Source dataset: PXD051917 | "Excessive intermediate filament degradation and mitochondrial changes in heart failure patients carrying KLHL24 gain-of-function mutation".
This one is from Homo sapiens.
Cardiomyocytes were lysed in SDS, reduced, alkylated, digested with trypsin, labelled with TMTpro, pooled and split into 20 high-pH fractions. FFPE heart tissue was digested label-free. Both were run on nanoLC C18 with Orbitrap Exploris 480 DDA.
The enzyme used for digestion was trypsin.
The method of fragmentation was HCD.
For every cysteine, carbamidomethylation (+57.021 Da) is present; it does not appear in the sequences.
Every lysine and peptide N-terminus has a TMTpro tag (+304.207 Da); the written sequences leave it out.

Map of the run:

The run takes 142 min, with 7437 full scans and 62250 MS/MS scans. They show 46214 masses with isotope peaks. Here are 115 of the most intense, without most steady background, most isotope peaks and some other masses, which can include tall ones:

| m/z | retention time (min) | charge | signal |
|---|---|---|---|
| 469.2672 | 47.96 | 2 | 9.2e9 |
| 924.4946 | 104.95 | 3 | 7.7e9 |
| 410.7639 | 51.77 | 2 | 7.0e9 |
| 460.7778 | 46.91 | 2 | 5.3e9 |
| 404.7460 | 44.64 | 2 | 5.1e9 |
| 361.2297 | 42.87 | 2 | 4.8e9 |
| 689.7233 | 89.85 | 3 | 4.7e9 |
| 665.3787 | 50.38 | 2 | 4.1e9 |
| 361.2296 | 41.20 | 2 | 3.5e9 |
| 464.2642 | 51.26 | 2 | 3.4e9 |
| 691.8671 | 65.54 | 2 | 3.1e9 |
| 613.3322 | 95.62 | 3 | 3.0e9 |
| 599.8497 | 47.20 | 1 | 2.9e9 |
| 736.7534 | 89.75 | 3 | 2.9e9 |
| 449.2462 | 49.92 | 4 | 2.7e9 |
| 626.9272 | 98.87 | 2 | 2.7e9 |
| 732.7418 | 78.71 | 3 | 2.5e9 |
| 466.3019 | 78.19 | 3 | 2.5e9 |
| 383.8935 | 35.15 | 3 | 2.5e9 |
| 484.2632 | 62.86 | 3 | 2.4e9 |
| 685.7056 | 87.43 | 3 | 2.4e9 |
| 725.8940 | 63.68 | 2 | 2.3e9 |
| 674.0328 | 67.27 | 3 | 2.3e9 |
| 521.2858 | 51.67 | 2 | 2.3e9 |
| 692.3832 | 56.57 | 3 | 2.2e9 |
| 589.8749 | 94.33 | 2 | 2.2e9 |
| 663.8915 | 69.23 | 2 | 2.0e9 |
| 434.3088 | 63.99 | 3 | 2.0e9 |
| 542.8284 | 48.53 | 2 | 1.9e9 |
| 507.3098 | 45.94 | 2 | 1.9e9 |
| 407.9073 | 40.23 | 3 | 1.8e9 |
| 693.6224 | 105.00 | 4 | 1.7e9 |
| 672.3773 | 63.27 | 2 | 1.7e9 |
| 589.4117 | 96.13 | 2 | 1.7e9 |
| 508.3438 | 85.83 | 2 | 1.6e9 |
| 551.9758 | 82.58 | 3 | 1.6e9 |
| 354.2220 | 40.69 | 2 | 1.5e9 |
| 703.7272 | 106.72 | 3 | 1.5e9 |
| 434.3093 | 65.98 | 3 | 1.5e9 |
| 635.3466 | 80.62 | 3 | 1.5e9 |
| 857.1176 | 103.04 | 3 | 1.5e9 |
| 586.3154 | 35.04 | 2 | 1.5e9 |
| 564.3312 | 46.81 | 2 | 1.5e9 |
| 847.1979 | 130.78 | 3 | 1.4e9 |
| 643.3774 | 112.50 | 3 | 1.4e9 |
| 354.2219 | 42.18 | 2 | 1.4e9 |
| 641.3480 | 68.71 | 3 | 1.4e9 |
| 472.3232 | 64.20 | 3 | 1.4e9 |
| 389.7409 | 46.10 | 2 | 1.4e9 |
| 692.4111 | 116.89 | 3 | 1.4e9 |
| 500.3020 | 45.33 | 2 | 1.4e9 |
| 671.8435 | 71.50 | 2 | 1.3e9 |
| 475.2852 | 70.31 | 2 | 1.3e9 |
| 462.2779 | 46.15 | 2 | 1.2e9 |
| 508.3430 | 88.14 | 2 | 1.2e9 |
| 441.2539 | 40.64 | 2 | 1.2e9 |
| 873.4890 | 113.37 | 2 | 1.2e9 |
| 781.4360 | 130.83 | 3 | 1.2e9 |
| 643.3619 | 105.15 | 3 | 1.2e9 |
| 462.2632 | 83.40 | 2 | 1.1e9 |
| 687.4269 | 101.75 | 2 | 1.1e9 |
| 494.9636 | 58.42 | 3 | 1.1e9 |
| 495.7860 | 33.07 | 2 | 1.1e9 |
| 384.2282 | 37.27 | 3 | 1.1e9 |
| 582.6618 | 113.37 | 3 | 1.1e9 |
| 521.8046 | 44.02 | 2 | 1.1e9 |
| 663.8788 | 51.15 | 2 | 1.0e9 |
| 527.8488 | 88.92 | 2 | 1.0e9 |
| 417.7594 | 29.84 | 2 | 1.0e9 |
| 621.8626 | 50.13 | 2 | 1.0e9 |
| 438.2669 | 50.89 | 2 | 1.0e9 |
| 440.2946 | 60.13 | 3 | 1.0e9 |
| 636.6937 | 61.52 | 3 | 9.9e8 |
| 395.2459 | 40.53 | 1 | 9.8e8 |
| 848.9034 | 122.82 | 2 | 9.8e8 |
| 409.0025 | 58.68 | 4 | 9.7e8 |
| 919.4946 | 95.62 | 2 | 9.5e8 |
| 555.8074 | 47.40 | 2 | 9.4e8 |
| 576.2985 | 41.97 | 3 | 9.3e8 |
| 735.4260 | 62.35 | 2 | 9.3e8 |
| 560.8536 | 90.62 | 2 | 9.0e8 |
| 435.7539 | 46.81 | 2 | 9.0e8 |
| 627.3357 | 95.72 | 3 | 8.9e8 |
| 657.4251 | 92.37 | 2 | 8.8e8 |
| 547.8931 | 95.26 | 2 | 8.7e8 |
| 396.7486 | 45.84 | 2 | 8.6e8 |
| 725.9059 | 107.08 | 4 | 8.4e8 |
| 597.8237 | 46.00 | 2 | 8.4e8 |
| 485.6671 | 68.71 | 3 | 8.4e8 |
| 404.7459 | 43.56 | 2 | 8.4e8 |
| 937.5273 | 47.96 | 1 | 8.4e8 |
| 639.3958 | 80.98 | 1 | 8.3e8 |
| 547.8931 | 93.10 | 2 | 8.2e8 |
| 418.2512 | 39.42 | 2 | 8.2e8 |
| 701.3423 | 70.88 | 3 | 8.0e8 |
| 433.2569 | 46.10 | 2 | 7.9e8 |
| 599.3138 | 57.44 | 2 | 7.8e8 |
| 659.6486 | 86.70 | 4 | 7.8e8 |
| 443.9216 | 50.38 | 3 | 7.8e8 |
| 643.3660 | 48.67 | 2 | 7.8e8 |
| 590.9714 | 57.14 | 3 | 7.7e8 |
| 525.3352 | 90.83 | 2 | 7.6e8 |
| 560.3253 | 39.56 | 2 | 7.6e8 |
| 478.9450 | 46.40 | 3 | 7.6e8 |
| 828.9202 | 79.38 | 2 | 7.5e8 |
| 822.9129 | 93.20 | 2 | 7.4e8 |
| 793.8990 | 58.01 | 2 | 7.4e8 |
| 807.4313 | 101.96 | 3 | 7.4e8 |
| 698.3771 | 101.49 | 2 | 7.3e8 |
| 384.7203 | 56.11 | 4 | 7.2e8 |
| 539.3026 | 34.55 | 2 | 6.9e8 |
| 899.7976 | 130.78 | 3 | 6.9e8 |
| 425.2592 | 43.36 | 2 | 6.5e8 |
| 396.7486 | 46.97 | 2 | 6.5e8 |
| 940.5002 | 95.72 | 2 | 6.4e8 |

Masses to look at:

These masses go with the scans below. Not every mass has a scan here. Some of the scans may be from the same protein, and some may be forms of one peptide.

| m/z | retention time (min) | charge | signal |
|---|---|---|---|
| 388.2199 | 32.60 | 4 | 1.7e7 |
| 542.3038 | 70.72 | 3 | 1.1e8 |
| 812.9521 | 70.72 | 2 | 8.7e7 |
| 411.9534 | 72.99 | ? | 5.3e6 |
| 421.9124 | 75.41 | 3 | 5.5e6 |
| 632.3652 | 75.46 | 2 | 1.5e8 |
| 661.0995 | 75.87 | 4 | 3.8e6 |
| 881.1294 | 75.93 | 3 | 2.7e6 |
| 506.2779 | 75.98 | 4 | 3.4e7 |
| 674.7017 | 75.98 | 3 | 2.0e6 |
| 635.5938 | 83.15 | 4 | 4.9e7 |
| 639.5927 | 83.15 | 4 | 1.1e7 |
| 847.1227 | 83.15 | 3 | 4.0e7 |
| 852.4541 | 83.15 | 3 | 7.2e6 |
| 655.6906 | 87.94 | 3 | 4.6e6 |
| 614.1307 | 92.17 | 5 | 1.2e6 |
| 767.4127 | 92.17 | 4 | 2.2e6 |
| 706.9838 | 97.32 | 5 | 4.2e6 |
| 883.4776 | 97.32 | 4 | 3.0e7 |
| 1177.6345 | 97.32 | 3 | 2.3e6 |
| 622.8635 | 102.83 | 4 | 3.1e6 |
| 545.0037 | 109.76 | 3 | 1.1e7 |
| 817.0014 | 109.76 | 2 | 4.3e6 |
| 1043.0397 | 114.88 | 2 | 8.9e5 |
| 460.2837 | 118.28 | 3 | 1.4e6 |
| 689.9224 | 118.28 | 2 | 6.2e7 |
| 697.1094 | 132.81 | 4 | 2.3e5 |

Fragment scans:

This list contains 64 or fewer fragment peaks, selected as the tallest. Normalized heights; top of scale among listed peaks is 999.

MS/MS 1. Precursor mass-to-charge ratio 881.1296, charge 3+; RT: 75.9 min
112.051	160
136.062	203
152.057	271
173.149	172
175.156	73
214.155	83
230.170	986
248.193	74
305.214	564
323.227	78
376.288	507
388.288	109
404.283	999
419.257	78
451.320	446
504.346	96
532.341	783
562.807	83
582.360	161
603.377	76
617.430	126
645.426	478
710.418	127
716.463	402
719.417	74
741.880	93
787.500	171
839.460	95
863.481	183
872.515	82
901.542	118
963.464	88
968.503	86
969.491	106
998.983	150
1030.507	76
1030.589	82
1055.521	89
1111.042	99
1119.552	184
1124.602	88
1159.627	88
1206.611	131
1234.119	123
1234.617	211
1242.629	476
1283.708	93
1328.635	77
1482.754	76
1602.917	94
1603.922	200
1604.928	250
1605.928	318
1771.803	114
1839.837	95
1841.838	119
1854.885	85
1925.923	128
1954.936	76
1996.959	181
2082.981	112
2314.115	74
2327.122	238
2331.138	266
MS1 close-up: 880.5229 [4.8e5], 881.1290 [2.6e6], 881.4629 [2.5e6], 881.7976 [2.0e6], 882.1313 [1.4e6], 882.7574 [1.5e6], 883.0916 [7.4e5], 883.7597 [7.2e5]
Peptide call: VQIAANEETQEREEQMK 99%
Protein: Nuclear autoantigenic sperm protein (NASP, P49321)
Annotation:
b1	404.283
b2	532.341
tag ion	305.214
a1	376.288
b3	645.426
y1	451.320
b4	716.463
y16++	1119.552
y14	1996.959
b5	787.500
y2	582.360
y14++	998.983
y13	1925.923
y3	710.418
a3	617.430
b6	901.542
y16-NH3++	1111.042
a2	504.346
y4	839.460
y9++	741.880
y15++	1055.521
b8	1159.627
y6	1124.602
y13++	963.464
y5	968.503
y12	1854.885
y6++	562.807
b7	1030.589
y9	1482.754
b15++	1030.507

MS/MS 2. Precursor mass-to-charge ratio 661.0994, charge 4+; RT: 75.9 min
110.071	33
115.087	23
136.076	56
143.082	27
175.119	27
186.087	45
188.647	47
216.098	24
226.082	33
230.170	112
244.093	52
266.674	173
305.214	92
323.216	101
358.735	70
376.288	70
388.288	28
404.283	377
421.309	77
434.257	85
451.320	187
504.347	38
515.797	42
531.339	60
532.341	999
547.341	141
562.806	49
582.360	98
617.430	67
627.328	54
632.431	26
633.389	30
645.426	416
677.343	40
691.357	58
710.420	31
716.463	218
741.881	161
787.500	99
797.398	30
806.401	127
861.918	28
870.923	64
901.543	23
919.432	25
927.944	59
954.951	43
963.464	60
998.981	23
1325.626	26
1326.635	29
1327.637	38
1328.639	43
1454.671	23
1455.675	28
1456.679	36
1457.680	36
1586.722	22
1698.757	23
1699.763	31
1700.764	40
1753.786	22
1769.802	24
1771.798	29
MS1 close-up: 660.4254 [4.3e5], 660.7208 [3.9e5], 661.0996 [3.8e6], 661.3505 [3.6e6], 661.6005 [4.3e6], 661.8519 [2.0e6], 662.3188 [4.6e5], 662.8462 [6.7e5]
Same neutral mass as scan 1, at another charge and at about the same time. Recurring here: that scan's b6, y1, y2, y3, y6++, y9++, y13++ and y14++.
Peptide call: VQIAANEETQEREEQMK 99%
Protein: Nuclear autoantigenic sperm protein (NASP, P49321)
Annotation:
b2	532.341
b3	645.426
b1	404.283
b4	716.463
y1	451.320
y9++	741.881
y10++	806.401
b5	787.500
y2	582.360
tag ion	305.214
a1	376.288
a3	617.430
y11++	870.923
y13++	963.464
y12++	927.944
y8++	691.357
y7++	627.328
internal-NE	244.093
y6++	562.806
internal-AN	186.087
y13-NH3++	954.951
a2	504.347
internal-NE-H2O	226.082
y3	710.420
y10-H2O++	797.398
y11-H2O++	861.918
internal-AA	143.082
y12-NH3++	919.432
internal-NE-CO	216.098
y14++	998.981
internal-AA-CO	115.087
b6	901.543

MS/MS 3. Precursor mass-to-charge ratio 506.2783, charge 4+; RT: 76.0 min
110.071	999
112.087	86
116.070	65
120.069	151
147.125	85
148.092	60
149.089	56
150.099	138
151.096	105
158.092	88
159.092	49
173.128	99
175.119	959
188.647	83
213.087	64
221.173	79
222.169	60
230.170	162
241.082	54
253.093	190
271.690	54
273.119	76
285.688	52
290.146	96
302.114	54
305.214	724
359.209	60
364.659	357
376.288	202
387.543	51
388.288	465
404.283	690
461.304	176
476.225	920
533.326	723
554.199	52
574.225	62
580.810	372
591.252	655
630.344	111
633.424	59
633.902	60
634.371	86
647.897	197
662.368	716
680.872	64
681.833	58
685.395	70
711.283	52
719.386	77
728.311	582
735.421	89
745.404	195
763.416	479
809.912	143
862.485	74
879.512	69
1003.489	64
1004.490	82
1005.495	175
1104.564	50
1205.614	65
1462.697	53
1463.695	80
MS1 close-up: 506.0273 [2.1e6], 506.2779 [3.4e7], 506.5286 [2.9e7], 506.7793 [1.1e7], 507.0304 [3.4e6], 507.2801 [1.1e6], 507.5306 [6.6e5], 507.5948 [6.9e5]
Peptide call: VEETVKHDWDR 99%
Protein: Thioredoxin reductase 1, cytoplasmic (TXNRD1, Q16881)
Annotation:
immonium H	110.071
y1	175.119
y3	476.225
tag ion	305.214
b2	533.326
b3	662.368
b1	404.283
y4	591.252
y5	728.311
b4	763.416
y6++	580.810
y5++	364.659
a1	376.288
b6++	647.897
internal-HD	253.093
y10++	809.912
y7++	630.344
y2	290.146
a4	735.421
y1-NH3	158.092
a3	634.371
immonium R-NH3	112.087
y2-NH3	273.119
b5	862.485
internal-KHD	685.395
y8++	680.872
y4-NH3	574.225
internal-TVK	633.424
internal-DW	302.114
internal-HDWD	554.199
y5-NH3	711.283
y6+++	387.543
immonium W	159.092

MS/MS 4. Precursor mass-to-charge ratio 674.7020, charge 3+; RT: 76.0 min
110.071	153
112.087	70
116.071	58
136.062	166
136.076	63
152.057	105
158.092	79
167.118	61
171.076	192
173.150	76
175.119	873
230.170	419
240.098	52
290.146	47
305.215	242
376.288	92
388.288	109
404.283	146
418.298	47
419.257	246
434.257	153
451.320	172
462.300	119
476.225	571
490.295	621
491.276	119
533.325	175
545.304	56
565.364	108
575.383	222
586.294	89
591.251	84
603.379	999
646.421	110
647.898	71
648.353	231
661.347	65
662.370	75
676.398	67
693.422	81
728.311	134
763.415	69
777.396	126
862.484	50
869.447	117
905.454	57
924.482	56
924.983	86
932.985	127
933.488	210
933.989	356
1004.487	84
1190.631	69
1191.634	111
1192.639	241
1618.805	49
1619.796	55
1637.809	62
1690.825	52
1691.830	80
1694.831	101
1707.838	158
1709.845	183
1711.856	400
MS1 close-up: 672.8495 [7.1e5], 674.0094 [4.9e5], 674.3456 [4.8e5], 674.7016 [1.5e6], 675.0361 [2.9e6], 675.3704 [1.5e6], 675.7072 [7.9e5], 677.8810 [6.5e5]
The same neutral mass as scan 3, at another charge and at about the same time. Recurring here: scan 3's b4, b5, b6++, y1, y2, y3, y4 and y5.
Peptide call: VEETVKHDWDR 99%
Protein: Thioredoxin reductase 1, cytoplasmic (TXNRD1, Q16881)
Annotation:
y1	175.119
y3	476.225
tag ion	305.215
b2	533.325
immonium H	110.071
b1	404.283
y5	728.311
a1	376.288
y4	591.251
y1-NH3	158.092
b3	662.370
b6++	647.898
immonium R-NH3	112.087
b4	763.415
y10 isotope	1619.796
b5	862.484
y10	1618.805
y2	290.146

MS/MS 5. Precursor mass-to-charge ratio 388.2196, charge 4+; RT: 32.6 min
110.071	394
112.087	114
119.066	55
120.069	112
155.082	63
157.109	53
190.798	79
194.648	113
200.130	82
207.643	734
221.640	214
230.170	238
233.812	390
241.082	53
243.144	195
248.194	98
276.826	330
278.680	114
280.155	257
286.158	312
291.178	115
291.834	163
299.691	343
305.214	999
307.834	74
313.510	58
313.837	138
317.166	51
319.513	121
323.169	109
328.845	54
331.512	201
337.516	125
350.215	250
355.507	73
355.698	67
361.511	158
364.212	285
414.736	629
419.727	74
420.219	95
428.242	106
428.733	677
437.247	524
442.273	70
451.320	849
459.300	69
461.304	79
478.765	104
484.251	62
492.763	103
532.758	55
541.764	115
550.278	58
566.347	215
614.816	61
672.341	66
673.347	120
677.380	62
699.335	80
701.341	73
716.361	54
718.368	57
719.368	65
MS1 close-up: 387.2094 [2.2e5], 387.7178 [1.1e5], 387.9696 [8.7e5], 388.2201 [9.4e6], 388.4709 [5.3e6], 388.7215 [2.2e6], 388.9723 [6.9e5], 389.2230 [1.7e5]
Peptide call: HREEQDK 98%
Protein: Cyclin-dependent kinase 11A (CDK11A, Q9UQ88) (or a close relative)
Annotation:
tag ion	305.214
y1	451.320
b4++	428.733
immonium H	110.071
b2++	299.691
b4+++	286.158
b3++	364.212
y2	566.347
b1++	221.640
b3+++	243.144
b6-NH3++	541.764
b2-NH3++	291.178
immonium R-NH3	112.087
b5++	492.763
b4-NH3++	420.219
b2+++	200.130
b4-H2O++	419.727
b1	442.273
b3-NH3++	355.698
b5-NH3++	484.251
y3-NH3	677.380
b6++	550.278
b5+++	328.845

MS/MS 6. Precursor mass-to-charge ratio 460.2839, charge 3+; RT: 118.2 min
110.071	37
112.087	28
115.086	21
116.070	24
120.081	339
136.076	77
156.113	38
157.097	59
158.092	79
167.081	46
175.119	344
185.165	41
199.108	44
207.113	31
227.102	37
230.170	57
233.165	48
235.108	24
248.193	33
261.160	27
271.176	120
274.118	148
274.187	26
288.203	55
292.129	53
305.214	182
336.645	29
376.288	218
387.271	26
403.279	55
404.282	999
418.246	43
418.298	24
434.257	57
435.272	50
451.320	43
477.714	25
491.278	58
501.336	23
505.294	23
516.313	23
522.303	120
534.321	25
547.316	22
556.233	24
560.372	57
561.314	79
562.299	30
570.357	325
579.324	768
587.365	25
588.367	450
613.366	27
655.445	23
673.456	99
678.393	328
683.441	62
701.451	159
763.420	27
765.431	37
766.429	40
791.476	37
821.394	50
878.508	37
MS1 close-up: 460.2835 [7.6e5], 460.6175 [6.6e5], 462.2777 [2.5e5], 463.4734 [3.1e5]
Peptide call: VPSLVGSFIR 99%
Protein: Glutathione S-transferase omega-1 (GSTO1, P78417)
Annotation:
b1	404.282
y5	579.324
b3	588.367
y1	175.119
immonium F	120.081
y6	678.393
b3-H2O	570.357
a1	376.288
tag ion	305.214
b4	701.451
internal-GSF-H2O	274.118
y2-NH3	271.176
y4	522.303
a4	673.456
y5-H2O	561.314
y1-NH3	158.092
b4-H2O	683.441
internal-VG	157.097
a3	560.372
y2	288.203
internal-GSF	292.129
y3	435.272
internal-FI-CO	233.165
y3-NH3	418.246
y8	878.508
y7	791.476
internal-SF-CO	207.113
y5-NH3	562.299
immonium R-NH3	112.087
internal-FI	261.160
internal-SF	235.108
b2	501.336

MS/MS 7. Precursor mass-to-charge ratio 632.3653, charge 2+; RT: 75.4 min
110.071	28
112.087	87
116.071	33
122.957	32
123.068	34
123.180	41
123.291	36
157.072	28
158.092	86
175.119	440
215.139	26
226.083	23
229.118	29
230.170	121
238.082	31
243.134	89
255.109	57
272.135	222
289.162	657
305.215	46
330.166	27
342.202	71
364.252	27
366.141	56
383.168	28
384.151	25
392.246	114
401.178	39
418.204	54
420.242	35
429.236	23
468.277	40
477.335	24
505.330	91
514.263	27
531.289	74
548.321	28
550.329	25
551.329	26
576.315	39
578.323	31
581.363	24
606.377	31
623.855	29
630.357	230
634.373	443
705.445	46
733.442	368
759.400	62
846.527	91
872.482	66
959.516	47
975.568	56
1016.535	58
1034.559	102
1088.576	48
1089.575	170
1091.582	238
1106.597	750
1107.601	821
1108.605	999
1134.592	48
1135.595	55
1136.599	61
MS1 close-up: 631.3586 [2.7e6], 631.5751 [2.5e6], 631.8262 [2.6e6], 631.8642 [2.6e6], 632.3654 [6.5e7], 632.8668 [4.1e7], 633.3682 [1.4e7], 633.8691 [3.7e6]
Peptide call: SIEVIENR 99%
Protein: Nuclear autoantigenic sperm protein (NASP, P49321)
Annotation:
y2	289.162
b3	634.373
y1	175.119
b4	733.442
y5	630.357
y2-NH3	272.135
b1	392.246
b5	846.527
b2	505.330
internal-IE	243.134
immonium R-NH3	112.087
y1-NH3	158.092
y4	531.289
internal-IEV	342.202
y7	872.482
y6	759.400
b6	975.568
y3	418.204
a4	705.445
tag ion	305.215
y3-NH3	401.178
a3	606.377
prec-NH3++	623.855
internal-EV	229.118
a1	364.252
y4-NH3	514.263
internal-IE-CO	215.139
a2	477.335

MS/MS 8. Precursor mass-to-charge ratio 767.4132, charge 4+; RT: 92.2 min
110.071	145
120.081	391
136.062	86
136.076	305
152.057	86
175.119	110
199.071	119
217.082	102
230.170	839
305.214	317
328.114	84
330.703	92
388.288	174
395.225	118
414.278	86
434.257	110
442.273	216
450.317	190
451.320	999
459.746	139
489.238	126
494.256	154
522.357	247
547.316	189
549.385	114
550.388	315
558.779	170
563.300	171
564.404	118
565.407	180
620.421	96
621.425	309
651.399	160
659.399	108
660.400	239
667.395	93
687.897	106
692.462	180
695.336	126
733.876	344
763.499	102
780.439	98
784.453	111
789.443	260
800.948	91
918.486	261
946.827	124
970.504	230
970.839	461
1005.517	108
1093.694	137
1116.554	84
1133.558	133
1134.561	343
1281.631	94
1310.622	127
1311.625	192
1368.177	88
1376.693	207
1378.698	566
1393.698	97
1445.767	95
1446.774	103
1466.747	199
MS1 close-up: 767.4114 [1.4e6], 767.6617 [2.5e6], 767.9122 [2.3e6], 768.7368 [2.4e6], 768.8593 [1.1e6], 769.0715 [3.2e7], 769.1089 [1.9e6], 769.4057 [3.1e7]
Peptide call: EELREQVYDAMGEKEEAK 90%
Protein: Nuclear autoantigenic sperm protein (NASP, P49321)
Annotation:
y1	451.320
b9++	733.876
tag ion	305.214
immonium Y	136.076
y2	522.357
b9	1466.747
b2	563.300
y3	651.399
b1	434.257
y4	780.439
y9++	800.948

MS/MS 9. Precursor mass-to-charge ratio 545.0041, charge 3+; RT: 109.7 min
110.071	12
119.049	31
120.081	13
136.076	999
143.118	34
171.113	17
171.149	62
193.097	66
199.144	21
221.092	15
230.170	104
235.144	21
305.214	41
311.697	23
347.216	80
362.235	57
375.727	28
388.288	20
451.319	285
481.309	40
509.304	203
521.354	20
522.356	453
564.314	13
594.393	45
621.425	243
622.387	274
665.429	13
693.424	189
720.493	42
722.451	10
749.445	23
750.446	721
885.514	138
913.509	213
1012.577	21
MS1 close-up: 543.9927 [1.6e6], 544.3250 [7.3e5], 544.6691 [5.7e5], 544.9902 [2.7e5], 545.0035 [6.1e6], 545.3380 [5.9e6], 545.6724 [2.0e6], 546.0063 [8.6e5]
Peptide call: GFLAGYVVAK 99%
Protein: SLC35A4 upstream open reading frame protein (SLC35A4, L0R6Q1)
Annotation:
immonium Y	136.076
b5	750.446
y2	522.356
y1	451.319
b3	622.387
y3	621.425
b6	913.509
b2	509.304
b4	693.424
a6	885.514
internal-GY-CO	193.097
internal-VV-CO	171.149
b1	362.235
a3	594.393
y4	720.493
tag ion	305.214
a2	481.309
internal-VA-CO	143.118
b7	1012.577
internal-VV	199.144
internal-VA	171.113
internal-GY	221.092
a4	665.429
immonium F	120.081
a5	722.451

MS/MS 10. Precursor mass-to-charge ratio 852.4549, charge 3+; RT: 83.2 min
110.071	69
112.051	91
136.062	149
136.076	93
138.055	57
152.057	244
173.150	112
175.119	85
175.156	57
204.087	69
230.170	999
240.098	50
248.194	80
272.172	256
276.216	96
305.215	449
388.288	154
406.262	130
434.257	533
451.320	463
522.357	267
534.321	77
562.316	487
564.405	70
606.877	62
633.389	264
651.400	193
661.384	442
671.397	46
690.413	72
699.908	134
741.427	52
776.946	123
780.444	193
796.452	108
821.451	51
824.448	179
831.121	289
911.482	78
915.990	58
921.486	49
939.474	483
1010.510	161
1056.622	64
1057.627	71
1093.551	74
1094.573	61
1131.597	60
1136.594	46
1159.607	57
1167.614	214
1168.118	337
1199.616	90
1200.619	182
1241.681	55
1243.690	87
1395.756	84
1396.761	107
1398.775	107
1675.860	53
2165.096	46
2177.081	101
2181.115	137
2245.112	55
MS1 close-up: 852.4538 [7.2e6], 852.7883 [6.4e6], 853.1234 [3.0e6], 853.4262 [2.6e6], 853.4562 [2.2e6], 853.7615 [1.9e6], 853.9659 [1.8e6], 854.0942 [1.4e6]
Compared with scan 8, the neutral mass is about 511.28 Da lighter. Shared peaks include scan 8's b1, y1, y2, y3 and y4.
Peptide call: EQVYDAM(ox)GEKEEAK 99%
Protein: Nuclear autoantigenic sperm protein (NASP, P49321)
Annotation:
b1	434.257
b2	562.316
b5	939.474
y1	451.320
tag ion	305.215
b3	661.384
prec-CH4SO+++	831.121
y2	522.357
a3	633.389
y4	780.444
y3	651.400
b4	824.448
b6	1010.510
y7++	699.908
a1	406.262
a4	796.452
immonium Y	136.076
a5	911.482
a2	534.321
b7-CH4SO	1093.551
y5++	606.877
y6++	671.397

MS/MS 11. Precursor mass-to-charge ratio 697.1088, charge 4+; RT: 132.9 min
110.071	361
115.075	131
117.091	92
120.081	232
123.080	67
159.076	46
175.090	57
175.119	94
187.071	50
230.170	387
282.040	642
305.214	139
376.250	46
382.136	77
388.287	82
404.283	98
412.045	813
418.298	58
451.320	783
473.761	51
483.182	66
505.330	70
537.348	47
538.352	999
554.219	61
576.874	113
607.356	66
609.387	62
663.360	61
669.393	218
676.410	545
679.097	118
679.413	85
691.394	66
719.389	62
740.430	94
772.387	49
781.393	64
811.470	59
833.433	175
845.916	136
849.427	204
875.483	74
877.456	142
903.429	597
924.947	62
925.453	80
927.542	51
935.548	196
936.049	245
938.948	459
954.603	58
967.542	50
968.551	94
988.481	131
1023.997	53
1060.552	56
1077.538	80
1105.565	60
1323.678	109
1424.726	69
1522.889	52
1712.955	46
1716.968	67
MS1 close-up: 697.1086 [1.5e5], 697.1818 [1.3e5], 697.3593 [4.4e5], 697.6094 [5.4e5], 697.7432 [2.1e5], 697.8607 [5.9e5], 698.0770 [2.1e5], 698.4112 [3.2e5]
Peptide call: no reliable match

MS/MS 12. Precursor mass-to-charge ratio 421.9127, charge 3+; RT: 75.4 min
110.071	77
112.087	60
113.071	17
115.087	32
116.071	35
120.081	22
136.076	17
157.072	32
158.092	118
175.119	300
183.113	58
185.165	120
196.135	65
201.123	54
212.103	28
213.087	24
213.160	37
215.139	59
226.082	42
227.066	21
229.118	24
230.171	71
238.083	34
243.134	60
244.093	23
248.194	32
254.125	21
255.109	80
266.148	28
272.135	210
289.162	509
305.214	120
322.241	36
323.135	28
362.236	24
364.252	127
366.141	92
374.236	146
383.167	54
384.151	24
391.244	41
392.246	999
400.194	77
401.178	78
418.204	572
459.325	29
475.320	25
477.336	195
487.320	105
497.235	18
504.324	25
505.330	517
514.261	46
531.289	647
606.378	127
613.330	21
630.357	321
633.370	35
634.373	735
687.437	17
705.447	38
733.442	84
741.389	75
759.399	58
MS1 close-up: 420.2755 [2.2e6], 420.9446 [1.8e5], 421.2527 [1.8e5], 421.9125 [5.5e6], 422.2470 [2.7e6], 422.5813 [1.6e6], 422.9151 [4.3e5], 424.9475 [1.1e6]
Same neutral mass as scan 7, at another charge and at about the same time. The peaks in common include scan 7's b3, b4, y1, y2, y3, y4, y5 and y6.
Peptide call: SIEVIENR 99%
Protein: Nuclear autoantigenic sperm protein (NASP, P49321)
Annotation:
b1	392.246
b3	634.373
y4	531.289
y3	418.204
b2	505.330
y2	289.162
y5	630.357
y1	175.119
y2-NH3	272.135
a2	477.336
a1	364.252
a3	606.378
internal-VI-CO	185.165
tag ion	305.214
y1-NH3	158.092
b2-H2O	487.320
b4	733.442
y3-NH3	401.178
y3-H2O	400.194
y6-H2O	741.389
immonium R-NH3	112.087
internal-IE	243.134
internal-IE-CO	215.139
y6	759.399
internal-EV-CO	201.123
y4-NH3	514.261
internal-EN-H2O	226.082
a4	705.447
internal-VI	213.160
y4++	266.148
internal-EV	229.118
internal-EN	244.093
y5-NH3	613.330

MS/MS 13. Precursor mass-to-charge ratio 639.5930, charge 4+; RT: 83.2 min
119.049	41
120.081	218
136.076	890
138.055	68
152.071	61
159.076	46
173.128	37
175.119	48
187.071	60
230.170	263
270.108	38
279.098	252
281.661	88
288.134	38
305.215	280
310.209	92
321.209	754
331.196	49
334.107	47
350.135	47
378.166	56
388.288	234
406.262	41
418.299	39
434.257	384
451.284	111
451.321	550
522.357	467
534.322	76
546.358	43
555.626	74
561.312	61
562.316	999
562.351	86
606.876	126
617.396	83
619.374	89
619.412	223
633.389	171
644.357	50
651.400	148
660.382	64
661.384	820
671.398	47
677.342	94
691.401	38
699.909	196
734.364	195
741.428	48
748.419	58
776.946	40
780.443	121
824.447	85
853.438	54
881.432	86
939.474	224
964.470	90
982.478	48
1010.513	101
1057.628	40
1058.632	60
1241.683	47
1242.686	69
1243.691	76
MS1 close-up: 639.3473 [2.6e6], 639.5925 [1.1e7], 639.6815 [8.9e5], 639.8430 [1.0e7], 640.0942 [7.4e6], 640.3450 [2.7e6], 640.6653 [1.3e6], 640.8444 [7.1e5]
The same neutral mass as scan 10, at another charge and at about the same time. The peaks in common include scan 10's b6, y1, y2, y3, y4, y5++, y6++ and y7++.
Peptide call: EQVYDAM(ox)GEKEEAK 99%
Protein: Nuclear autoantigenic sperm protein (NASP, P49321)
Annotation:
b2	562.316
immonium Y	136.076
b3	661.384
y1	451.321
y2	522.357
b1	434.257
tag ion	305.215
internal-YD	279.098
b5	939.474
y7++	699.909
a3	633.389
y3	651.400
y5++	606.876
y4	780.443
b6	1010.513
internal-GEK	619.374
internal-EK	562.351
b4	824.447
a2	534.322
internal-DA	187.071
internal-GEKE	748.419
internal-VYD	378.166
b3-NH3	644.357
internal-DAM(ox)	334.107
internal-YDA	350.135
y6++	671.398
internal-DA-CO	159.076
a1	406.262
y7-NH3++	691.401

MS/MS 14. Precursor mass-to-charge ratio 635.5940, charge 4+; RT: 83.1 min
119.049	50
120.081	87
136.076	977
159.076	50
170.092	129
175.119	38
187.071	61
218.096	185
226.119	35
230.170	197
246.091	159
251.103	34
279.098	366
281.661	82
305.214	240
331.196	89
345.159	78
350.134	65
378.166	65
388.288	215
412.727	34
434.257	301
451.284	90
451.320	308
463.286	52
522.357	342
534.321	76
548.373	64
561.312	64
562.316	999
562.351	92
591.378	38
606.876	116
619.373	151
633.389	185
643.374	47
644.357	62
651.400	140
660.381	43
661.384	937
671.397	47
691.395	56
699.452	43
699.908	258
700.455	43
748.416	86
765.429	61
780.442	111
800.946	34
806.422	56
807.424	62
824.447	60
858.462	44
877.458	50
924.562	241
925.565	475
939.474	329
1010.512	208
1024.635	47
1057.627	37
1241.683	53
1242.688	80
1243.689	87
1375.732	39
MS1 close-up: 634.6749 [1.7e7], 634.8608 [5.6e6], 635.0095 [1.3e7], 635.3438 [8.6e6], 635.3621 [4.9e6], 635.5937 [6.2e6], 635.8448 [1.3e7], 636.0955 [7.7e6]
Against scan 10, the neutral mass is about 16.00 Da lighter. The peaks in common include scan 10's b6, y1, y2, y3, y4, y5++, y6++ and y7++.
Peptide call: EQVYDAMGEKEEAK 99%
Protein: Nuclear autoantigenic sperm protein (NASP, P49321)
Annotation:
b2	562.316
immonium Y	136.076
b3	661.384
internal-YD	279.098
y2	522.357
b5	939.474
y1	451.320
b1	434.257
y7++	699.908
tag ion	305.214
b6	1010.512
a3	633.389
internal-GEK	619.373
y3	651.400
y5++	606.876
y4	780.442
internal-EK	562.351
internal-GEKE	748.416
a2	534.321
internal-YDA	350.134
internal-VYD	378.166
b3-NH3	644.357
b4-NH3	807.424
internal-DA	187.071
y8++	765.429
b4	824.447
y7-NH3++	691.395
internal-DA-CO	159.076
y6++	671.397
b3-H2O	643.374
y10++	858.462
y9++	800.946
internal-YD-CO	251.103

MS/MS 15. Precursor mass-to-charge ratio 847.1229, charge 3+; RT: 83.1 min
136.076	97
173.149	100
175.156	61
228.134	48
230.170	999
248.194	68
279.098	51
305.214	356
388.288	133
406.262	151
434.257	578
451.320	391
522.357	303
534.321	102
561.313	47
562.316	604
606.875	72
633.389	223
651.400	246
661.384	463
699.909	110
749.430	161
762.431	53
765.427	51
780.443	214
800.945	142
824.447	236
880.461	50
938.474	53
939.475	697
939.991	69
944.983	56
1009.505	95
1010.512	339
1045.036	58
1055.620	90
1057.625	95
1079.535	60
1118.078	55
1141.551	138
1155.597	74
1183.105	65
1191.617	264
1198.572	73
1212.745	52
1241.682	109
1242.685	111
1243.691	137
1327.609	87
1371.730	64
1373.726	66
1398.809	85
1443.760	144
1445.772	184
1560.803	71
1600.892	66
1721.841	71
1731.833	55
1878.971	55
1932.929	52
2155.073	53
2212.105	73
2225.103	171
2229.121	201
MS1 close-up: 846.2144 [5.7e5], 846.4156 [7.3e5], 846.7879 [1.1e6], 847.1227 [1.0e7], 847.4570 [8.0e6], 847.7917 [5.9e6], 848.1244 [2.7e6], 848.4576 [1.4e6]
The same neutral mass as scan 14, in a different charge state and at about the same time. Recurring here: that scan's y1, y2, y3, y4, y5++, y7++, y8++ and y9++.
Peptide call: EQVYDAMGEKEEAK 99%
Protein: Nuclear autoantigenic sperm protein (NASP, P49321)
Annotation:
b5	939.475
b2	562.316
b1	434.257
b3	661.384
y1	451.320
tag ion	305.214
b6	1010.512
y2	522.357
y3	651.400
b4	824.447
a3	633.389
y4	780.443
a1	406.262
y9++	800.945
b7	1141.551
y7++	699.909
a2	534.321
immonium Y	136.076
b12++	1009.505
b9	1327.609
y7	1398.809
b8	1198.572
y5++	606.875
y11++	939.991
y9	1600.892
b11++	944.983
y11	1878.971
y4-H2O	762.431
y5	1212.745
y8++	765.427
internal-YD	279.098
b10++	880.461
internal-QV	228.134

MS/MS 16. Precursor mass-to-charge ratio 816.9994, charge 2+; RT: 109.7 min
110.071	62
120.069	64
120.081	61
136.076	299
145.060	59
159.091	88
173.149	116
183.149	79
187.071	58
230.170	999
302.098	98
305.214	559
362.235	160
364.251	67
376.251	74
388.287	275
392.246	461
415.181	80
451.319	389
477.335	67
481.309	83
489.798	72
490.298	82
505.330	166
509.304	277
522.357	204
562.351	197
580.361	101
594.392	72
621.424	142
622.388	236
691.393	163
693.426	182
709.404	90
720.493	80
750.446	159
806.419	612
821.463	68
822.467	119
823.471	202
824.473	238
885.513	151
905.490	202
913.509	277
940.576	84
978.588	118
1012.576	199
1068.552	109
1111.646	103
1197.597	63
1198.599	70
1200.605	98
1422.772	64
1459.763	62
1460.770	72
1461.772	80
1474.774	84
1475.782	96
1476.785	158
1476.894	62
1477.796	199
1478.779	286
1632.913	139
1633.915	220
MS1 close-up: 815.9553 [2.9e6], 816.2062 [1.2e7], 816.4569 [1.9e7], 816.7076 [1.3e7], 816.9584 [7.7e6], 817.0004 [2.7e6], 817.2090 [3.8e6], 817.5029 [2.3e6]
Same neutral mass as scan 9, in a different charge state and at about the same time. The peaks in common include scan 9's b4, b5, b6, b7, y1, y2, y3 and y4.
Peptide call: GFLAGYVVAK 99%
Protein: SLC35A4 upstream open reading frame protein (SLC35A4, L0R6Q1)
Annotation:
tag ion	305.214
y1	451.319
immonium Y	136.076
b6	913.509
b2	509.304
b3	622.388
y2	522.357
b7	1012.576
b4	693.426
y2-NH3	505.330
b1	362.235
b5	750.446
a6	885.513
y3	621.424
b8	1111.646
y6	940.576
a2	481.309
y4	720.493
a3	594.392
immonium F	120.081

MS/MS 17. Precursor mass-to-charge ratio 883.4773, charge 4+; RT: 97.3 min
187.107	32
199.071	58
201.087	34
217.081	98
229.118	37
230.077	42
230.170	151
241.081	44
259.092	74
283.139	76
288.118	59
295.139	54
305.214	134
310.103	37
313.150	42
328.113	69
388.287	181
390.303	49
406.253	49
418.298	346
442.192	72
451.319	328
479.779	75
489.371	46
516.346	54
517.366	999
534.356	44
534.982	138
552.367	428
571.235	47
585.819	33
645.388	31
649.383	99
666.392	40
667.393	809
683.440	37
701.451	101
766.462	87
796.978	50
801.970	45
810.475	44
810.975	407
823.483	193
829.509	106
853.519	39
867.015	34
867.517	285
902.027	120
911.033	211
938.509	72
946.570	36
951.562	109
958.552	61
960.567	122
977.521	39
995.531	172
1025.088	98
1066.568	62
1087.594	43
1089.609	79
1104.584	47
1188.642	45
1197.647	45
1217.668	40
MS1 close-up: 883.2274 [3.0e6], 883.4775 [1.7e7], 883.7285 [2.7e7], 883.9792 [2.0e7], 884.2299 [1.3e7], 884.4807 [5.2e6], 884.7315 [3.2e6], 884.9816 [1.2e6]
Peptide call: LVPSQEETKLSVEESEAAGDGVDTK 99%
Protein: Nuclear autoantigenic sperm protein (NASP, P49321)
Annotation:
b2	517.366
y3	667.393
y2	552.367
b9++	810.975
b1	418.298
y1	451.319
b10++	867.517
b11++	911.033
y5	823.483
y7	995.531
tag ion	305.214
b12++	960.567
b11-H2O++	902.027
b12-H2O++	951.562
b5	829.509
b4	701.451
y3-H2O	649.383
internal-ES	217.081
b13++	1025.088
y4	766.462
b14++	1089.609
internal-EE	259.092
y6	938.509
internal-PSQE	442.192
y8	1066.568
b6	958.552
internal-SEA	288.118
internal-ES-H2O	199.071
internal-PSQ-H2O	295.139
a1	390.303
internal-PSQEE	571.235
a2	489.371
b9-H2O++	801.970
b16++	1197.647
b8	1188.642
y2-H2O	534.356
internal-EE-H2O	241.081
b7	1087.594
internal-GDG	230.077
internal-PSQ	313.150
y7-H2O	977.521
internal-VE	229.118
b4-H2O	683.440
internal-EA	201.087
internal-SV	187.107

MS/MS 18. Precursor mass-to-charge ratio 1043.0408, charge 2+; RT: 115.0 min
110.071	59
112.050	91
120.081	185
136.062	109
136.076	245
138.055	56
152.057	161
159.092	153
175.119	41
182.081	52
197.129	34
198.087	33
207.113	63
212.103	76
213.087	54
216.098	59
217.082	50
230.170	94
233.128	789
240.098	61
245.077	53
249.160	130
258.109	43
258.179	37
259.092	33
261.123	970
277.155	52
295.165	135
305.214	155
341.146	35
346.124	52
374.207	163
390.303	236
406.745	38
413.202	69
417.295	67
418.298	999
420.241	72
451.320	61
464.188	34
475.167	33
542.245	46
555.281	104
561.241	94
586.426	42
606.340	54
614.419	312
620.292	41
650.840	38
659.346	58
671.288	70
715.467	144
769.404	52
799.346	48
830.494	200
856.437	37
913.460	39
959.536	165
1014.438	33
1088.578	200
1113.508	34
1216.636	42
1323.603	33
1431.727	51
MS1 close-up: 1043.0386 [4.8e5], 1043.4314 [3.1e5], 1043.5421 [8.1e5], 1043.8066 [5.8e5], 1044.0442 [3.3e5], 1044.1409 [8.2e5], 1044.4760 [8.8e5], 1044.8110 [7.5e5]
Peptide call: IPVTDEEQTNVPYIY 99%
Protein: Thioredoxin reductase 1, cytoplasmic (TXNRD1, Q16881)
Annotation:
b1	418.298
b3	614.419
immonium Y	136.076
a1	390.303
b5	830.494
b7	1088.578
b6	959.536
internal-PYI	374.207
tag ion	305.214
b4	715.467
y2	295.165
y4	555.281
internal-PVTDEE	671.288
internal-PVTD	413.202
internal-TDE	346.124
y2-H2O	277.155
y1	182.081
b10	1431.727
internal-PVTDE	542.245
a3	586.426
b8	1216.636
internal-TDEE	475.167

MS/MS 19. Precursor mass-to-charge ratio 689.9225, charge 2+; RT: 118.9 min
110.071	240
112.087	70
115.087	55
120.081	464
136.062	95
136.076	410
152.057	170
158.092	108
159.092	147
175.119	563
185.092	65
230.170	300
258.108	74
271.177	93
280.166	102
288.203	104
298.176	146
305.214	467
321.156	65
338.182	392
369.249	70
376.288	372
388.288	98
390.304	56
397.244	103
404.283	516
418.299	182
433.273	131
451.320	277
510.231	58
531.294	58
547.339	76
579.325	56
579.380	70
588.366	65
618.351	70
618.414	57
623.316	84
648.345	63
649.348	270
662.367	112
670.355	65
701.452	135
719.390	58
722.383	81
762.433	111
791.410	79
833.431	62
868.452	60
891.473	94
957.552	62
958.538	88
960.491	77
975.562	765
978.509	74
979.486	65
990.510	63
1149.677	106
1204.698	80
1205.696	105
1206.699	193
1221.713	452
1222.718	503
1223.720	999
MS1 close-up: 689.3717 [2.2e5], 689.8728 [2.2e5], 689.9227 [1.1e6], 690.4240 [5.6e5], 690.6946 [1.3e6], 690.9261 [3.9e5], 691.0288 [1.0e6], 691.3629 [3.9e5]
Same neutral mass as scan 6, at another charge. Shared peaks include scan 6's b1, b3, b4, y1, y2 and y5.
Peptide call: VPSLVGSFIR 99%
Protein: Glutathione S-transferase omega-1 (GSTO1, P78417)
Annotation:
y9	975.562
y1	175.119
b1	404.283
tag ion	305.214
immonium F	120.081
a1	376.288
internal-PSL	298.176
b4	701.452
y1-NH3	158.092
y2	288.203
internal-PSLV	397.244
internal-PSL-H2O	280.166
y2-NH3	271.177
y9-NH3	958.538
immonium R-NH3	112.087
b3	588.366
y9-H2O	957.552
y5	579.325
Likely co-fragmented peptide: QSELESIQEVLGDYR (3+), giving y2 338.182, y4 510.231, y5 623.316, b3 649.348, y6 722.383, b4 762.433, b5 891.473, b6 978.509, y8 979.486

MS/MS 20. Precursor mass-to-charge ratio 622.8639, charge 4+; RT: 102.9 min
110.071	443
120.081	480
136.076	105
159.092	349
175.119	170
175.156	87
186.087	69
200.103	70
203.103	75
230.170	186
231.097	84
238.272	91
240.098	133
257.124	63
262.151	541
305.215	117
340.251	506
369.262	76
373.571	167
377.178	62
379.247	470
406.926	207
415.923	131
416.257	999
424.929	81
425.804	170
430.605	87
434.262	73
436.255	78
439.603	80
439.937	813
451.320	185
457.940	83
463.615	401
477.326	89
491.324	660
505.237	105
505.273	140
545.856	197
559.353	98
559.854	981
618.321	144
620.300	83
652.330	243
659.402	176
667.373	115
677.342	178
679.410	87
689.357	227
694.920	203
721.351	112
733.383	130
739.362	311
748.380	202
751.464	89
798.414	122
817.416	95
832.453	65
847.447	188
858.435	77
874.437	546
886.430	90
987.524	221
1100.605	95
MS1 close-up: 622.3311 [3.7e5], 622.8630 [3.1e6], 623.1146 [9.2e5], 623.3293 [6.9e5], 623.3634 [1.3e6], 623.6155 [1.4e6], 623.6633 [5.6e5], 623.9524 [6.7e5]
Peptide call: KLMHQAALLGQALQDSR 99%
Protein: Thioredoxin reductase 1, cytoplasmic (TXNRD1, Q16881)
Annotation:
b5+++	416.257
b4++	559.854
b6+++	439.937
b3++	491.324
y8	874.437
y2	262.151
immonium H	110.071
b7+++	463.615
y6	689.357
y9	987.524
b7++	694.920
b6++	659.402
y1	175.119
b2++	425.804
b4+++	373.571
y5	618.321
tag ion	305.215
y4	505.237
y10	1100.605
y7	817.416
b8++	751.464
b1++	369.262
internal-QA	200.103
internal-GQ	186.087
internal-GQA	257.124
y3	377.178

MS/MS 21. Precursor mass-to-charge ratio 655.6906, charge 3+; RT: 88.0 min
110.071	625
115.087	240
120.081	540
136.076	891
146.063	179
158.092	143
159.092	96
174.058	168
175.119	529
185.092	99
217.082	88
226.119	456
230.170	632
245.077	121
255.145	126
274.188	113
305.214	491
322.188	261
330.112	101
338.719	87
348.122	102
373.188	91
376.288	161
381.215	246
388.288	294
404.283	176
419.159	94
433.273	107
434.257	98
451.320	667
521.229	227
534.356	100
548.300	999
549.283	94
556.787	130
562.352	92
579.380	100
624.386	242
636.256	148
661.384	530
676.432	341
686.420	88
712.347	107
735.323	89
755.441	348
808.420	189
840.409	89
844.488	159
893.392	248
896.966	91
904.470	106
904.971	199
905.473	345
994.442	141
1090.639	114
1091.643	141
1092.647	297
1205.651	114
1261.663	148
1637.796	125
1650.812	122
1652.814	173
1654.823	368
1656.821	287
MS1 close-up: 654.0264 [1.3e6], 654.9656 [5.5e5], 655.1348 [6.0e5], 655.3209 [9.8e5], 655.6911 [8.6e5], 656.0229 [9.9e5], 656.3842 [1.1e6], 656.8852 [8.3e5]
Peptide call: EDYAGLKEEFR 99%
Protein: Glutathione S-transferase omega-1 (GSTO1, P78417)
Annotation:
immonium Y	136.076
immonium F	120.081
y1	175.119
tag ion	305.214
y3++	226.119
y2	322.188
y1-NH3	158.092
b3	712.347
b1	434.257
b2	549.283
b5	840.409

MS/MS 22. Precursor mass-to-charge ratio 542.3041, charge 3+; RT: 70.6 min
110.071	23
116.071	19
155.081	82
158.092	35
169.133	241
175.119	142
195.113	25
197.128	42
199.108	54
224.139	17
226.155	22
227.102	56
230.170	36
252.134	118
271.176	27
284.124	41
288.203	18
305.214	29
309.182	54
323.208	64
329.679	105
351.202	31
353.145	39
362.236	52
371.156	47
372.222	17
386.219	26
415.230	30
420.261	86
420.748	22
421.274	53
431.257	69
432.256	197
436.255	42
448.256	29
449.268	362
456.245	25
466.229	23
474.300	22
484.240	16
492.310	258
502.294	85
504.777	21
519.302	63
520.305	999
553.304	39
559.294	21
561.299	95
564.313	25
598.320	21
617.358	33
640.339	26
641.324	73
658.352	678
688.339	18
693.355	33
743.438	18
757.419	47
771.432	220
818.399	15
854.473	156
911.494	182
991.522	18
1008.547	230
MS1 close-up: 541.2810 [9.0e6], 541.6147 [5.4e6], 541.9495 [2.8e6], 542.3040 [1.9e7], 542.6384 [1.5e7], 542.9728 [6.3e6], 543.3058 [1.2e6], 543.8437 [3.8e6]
Peptide call: GSAPPGPVPEGSIR 99%
Protein: Glutathione S-transferase omega-1 (GSTO1, P78417)
Annotation:
b3	520.305
y6	658.352
b2	449.268
a3	492.310
internal-PV-CO	169.133
y10	1008.547
b6	771.432
y4	432.256
y9	911.494
y8	854.473
y1	175.119
internal-PPG	252.134
y6++	329.679
y5	561.299
b3-H2O	502.294
internal-PG	155.081
y6-NH3	641.324
b2-H2O	431.257
internal-PE	227.102
internal-PE-CO	199.108
a2	421.274
b1	362.236
y7	757.419
internal-PEGS	371.156
internal-PV	197.128
internal-PEG	284.124
y11++	553.304
y1-NH3	158.092
b4	617.358
internal-PGPV	351.202
y4-NH3	415.230
tag ion	305.214
internal-PPGPV	448.256
y2-NH3	271.176
y6-H2O	640.339
internal-PP	195.113
y10++	504.777
y10-NH3	991.522
a6	743.438
y2	288.203
internal-PEGSI	484.240

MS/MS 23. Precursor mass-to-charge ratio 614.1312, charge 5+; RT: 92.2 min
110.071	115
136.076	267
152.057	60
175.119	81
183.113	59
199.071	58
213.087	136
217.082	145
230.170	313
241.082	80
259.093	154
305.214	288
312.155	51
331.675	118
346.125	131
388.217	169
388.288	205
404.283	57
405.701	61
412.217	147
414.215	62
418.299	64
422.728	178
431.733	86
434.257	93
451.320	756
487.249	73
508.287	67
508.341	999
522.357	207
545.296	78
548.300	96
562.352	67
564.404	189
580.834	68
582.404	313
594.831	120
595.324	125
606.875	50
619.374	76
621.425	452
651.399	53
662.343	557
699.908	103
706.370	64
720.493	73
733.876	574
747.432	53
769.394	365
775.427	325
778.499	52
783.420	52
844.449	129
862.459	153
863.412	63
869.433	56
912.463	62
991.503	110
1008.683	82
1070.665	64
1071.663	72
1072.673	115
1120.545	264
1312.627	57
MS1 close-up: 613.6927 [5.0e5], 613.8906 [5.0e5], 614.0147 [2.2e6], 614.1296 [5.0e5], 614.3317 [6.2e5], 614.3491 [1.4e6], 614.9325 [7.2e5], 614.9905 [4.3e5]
The same neutral mass as scan 8, in a different charge state and at about the same time. Shared peaks include scan 8's b1, b9++, y1, y2 and y3.
Peptide call: EELREQVYDAMGEKEEAK 99%
Protein: Nuclear autoantigenic sperm protein (NASP, P49321)
Annotation:
y1	451.320
b9++	733.876
b10++	769.394
tag ion	305.214
immonium Y	136.076
y2	522.357
b7++	594.831
y7++	699.908
b1	434.257
b6++	545.296
internal-GEK	619.374
y3	651.399
y5++	606.875
Likely co-fragmented peptide: ENNLSEEVLGK (3+), giving y2 508.341, b2 548.300, y3 621.425, b3 662.343, y4 720.493, b4 775.427, b5 862.459, b6 991.503, b7 1120.545

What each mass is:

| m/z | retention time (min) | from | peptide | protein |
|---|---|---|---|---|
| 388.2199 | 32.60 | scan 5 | HREEQDK | CDK11A (or a close relative) |
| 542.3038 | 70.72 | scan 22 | GSAPPGPVPEGSIR | GSTO1 |
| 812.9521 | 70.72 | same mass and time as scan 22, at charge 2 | GSAPPGPVPEGSIR | GSTO1 |
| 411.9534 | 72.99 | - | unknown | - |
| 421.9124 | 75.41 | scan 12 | SIEVIENR | NASP |
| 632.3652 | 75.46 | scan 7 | SIEVIENR | NASP |
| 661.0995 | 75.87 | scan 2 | VQIAANEETQEREEQMK | NASP |
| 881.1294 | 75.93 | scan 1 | VQIAANEETQEREEQMK | NASP |
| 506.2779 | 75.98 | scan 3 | VEETVKHDWDR | TXNRD1 |
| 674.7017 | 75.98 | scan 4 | VEETVKHDWDR | TXNRD1 |
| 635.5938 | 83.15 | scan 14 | EQVYDAMGEKEEAK | NASP |
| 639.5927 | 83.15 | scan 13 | EQVYDAM(ox)GEKEEAK | NASP |
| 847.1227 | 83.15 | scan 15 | EQVYDAMGEKEEAK | NASP |
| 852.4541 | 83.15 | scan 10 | EQVYDAM(ox)GEKEEAK | NASP |
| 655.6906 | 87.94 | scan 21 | EDYAGLKEEFR | GSTO1 |
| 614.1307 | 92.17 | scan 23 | EELREQVYDAMGEKEEAK | NASP |
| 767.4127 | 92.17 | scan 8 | EELREQVYDAMGEKEEAK | NASP |
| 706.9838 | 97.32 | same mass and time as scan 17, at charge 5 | LVPSQEETKLSVEESEAAGDGVDTK | NASP |
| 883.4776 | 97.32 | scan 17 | LVPSQEETKLSVEESEAAGDGVDTK | NASP |
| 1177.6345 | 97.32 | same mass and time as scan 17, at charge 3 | LVPSQEETKLSVEESEAAGDGVDTK | NASP |
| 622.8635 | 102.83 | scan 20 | KLMHQAALLGQALQDSR | TXNRD1 |
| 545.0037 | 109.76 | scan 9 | GFLAGYVVAK | SLC35A4 |
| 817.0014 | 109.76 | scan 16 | GFLAGYVVAK | SLC35A4 |
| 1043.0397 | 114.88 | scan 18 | IPVTDEEQTNVPYIY | TXNRD1 |
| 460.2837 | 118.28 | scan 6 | VPSLVGSFIR | GSTO1 |
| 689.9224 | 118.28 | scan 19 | VPSLVGSFIR | GSTO1 |
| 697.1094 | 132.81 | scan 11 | unknown | - |

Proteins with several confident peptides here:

- Scans 1, 2, 7, 8, 10, 12, 13, 14, 15, 17 and 23: 5 peptides of Nuclear autoantigenic sperm protein (NASP, P49321). These scans cover residues 141-158, 418-442, 456-472 and 610-617 of its 788 residues.
- Scans 3, 4, 18 and 20: 3 peptides of Thioredoxin reductase 1, cytoplasmic (TXNRD1, Q16881). These scans cover residues 218-234, 240-250 and 466-480 of its 649 residues.
- Scans 6, 19, 21 and 22: 3 peptides of Glutathione S-transferase omega-1 (GSTO1, P78417). These scans cover residues 12-25, 123-132 and 137-147 of its 241 residues.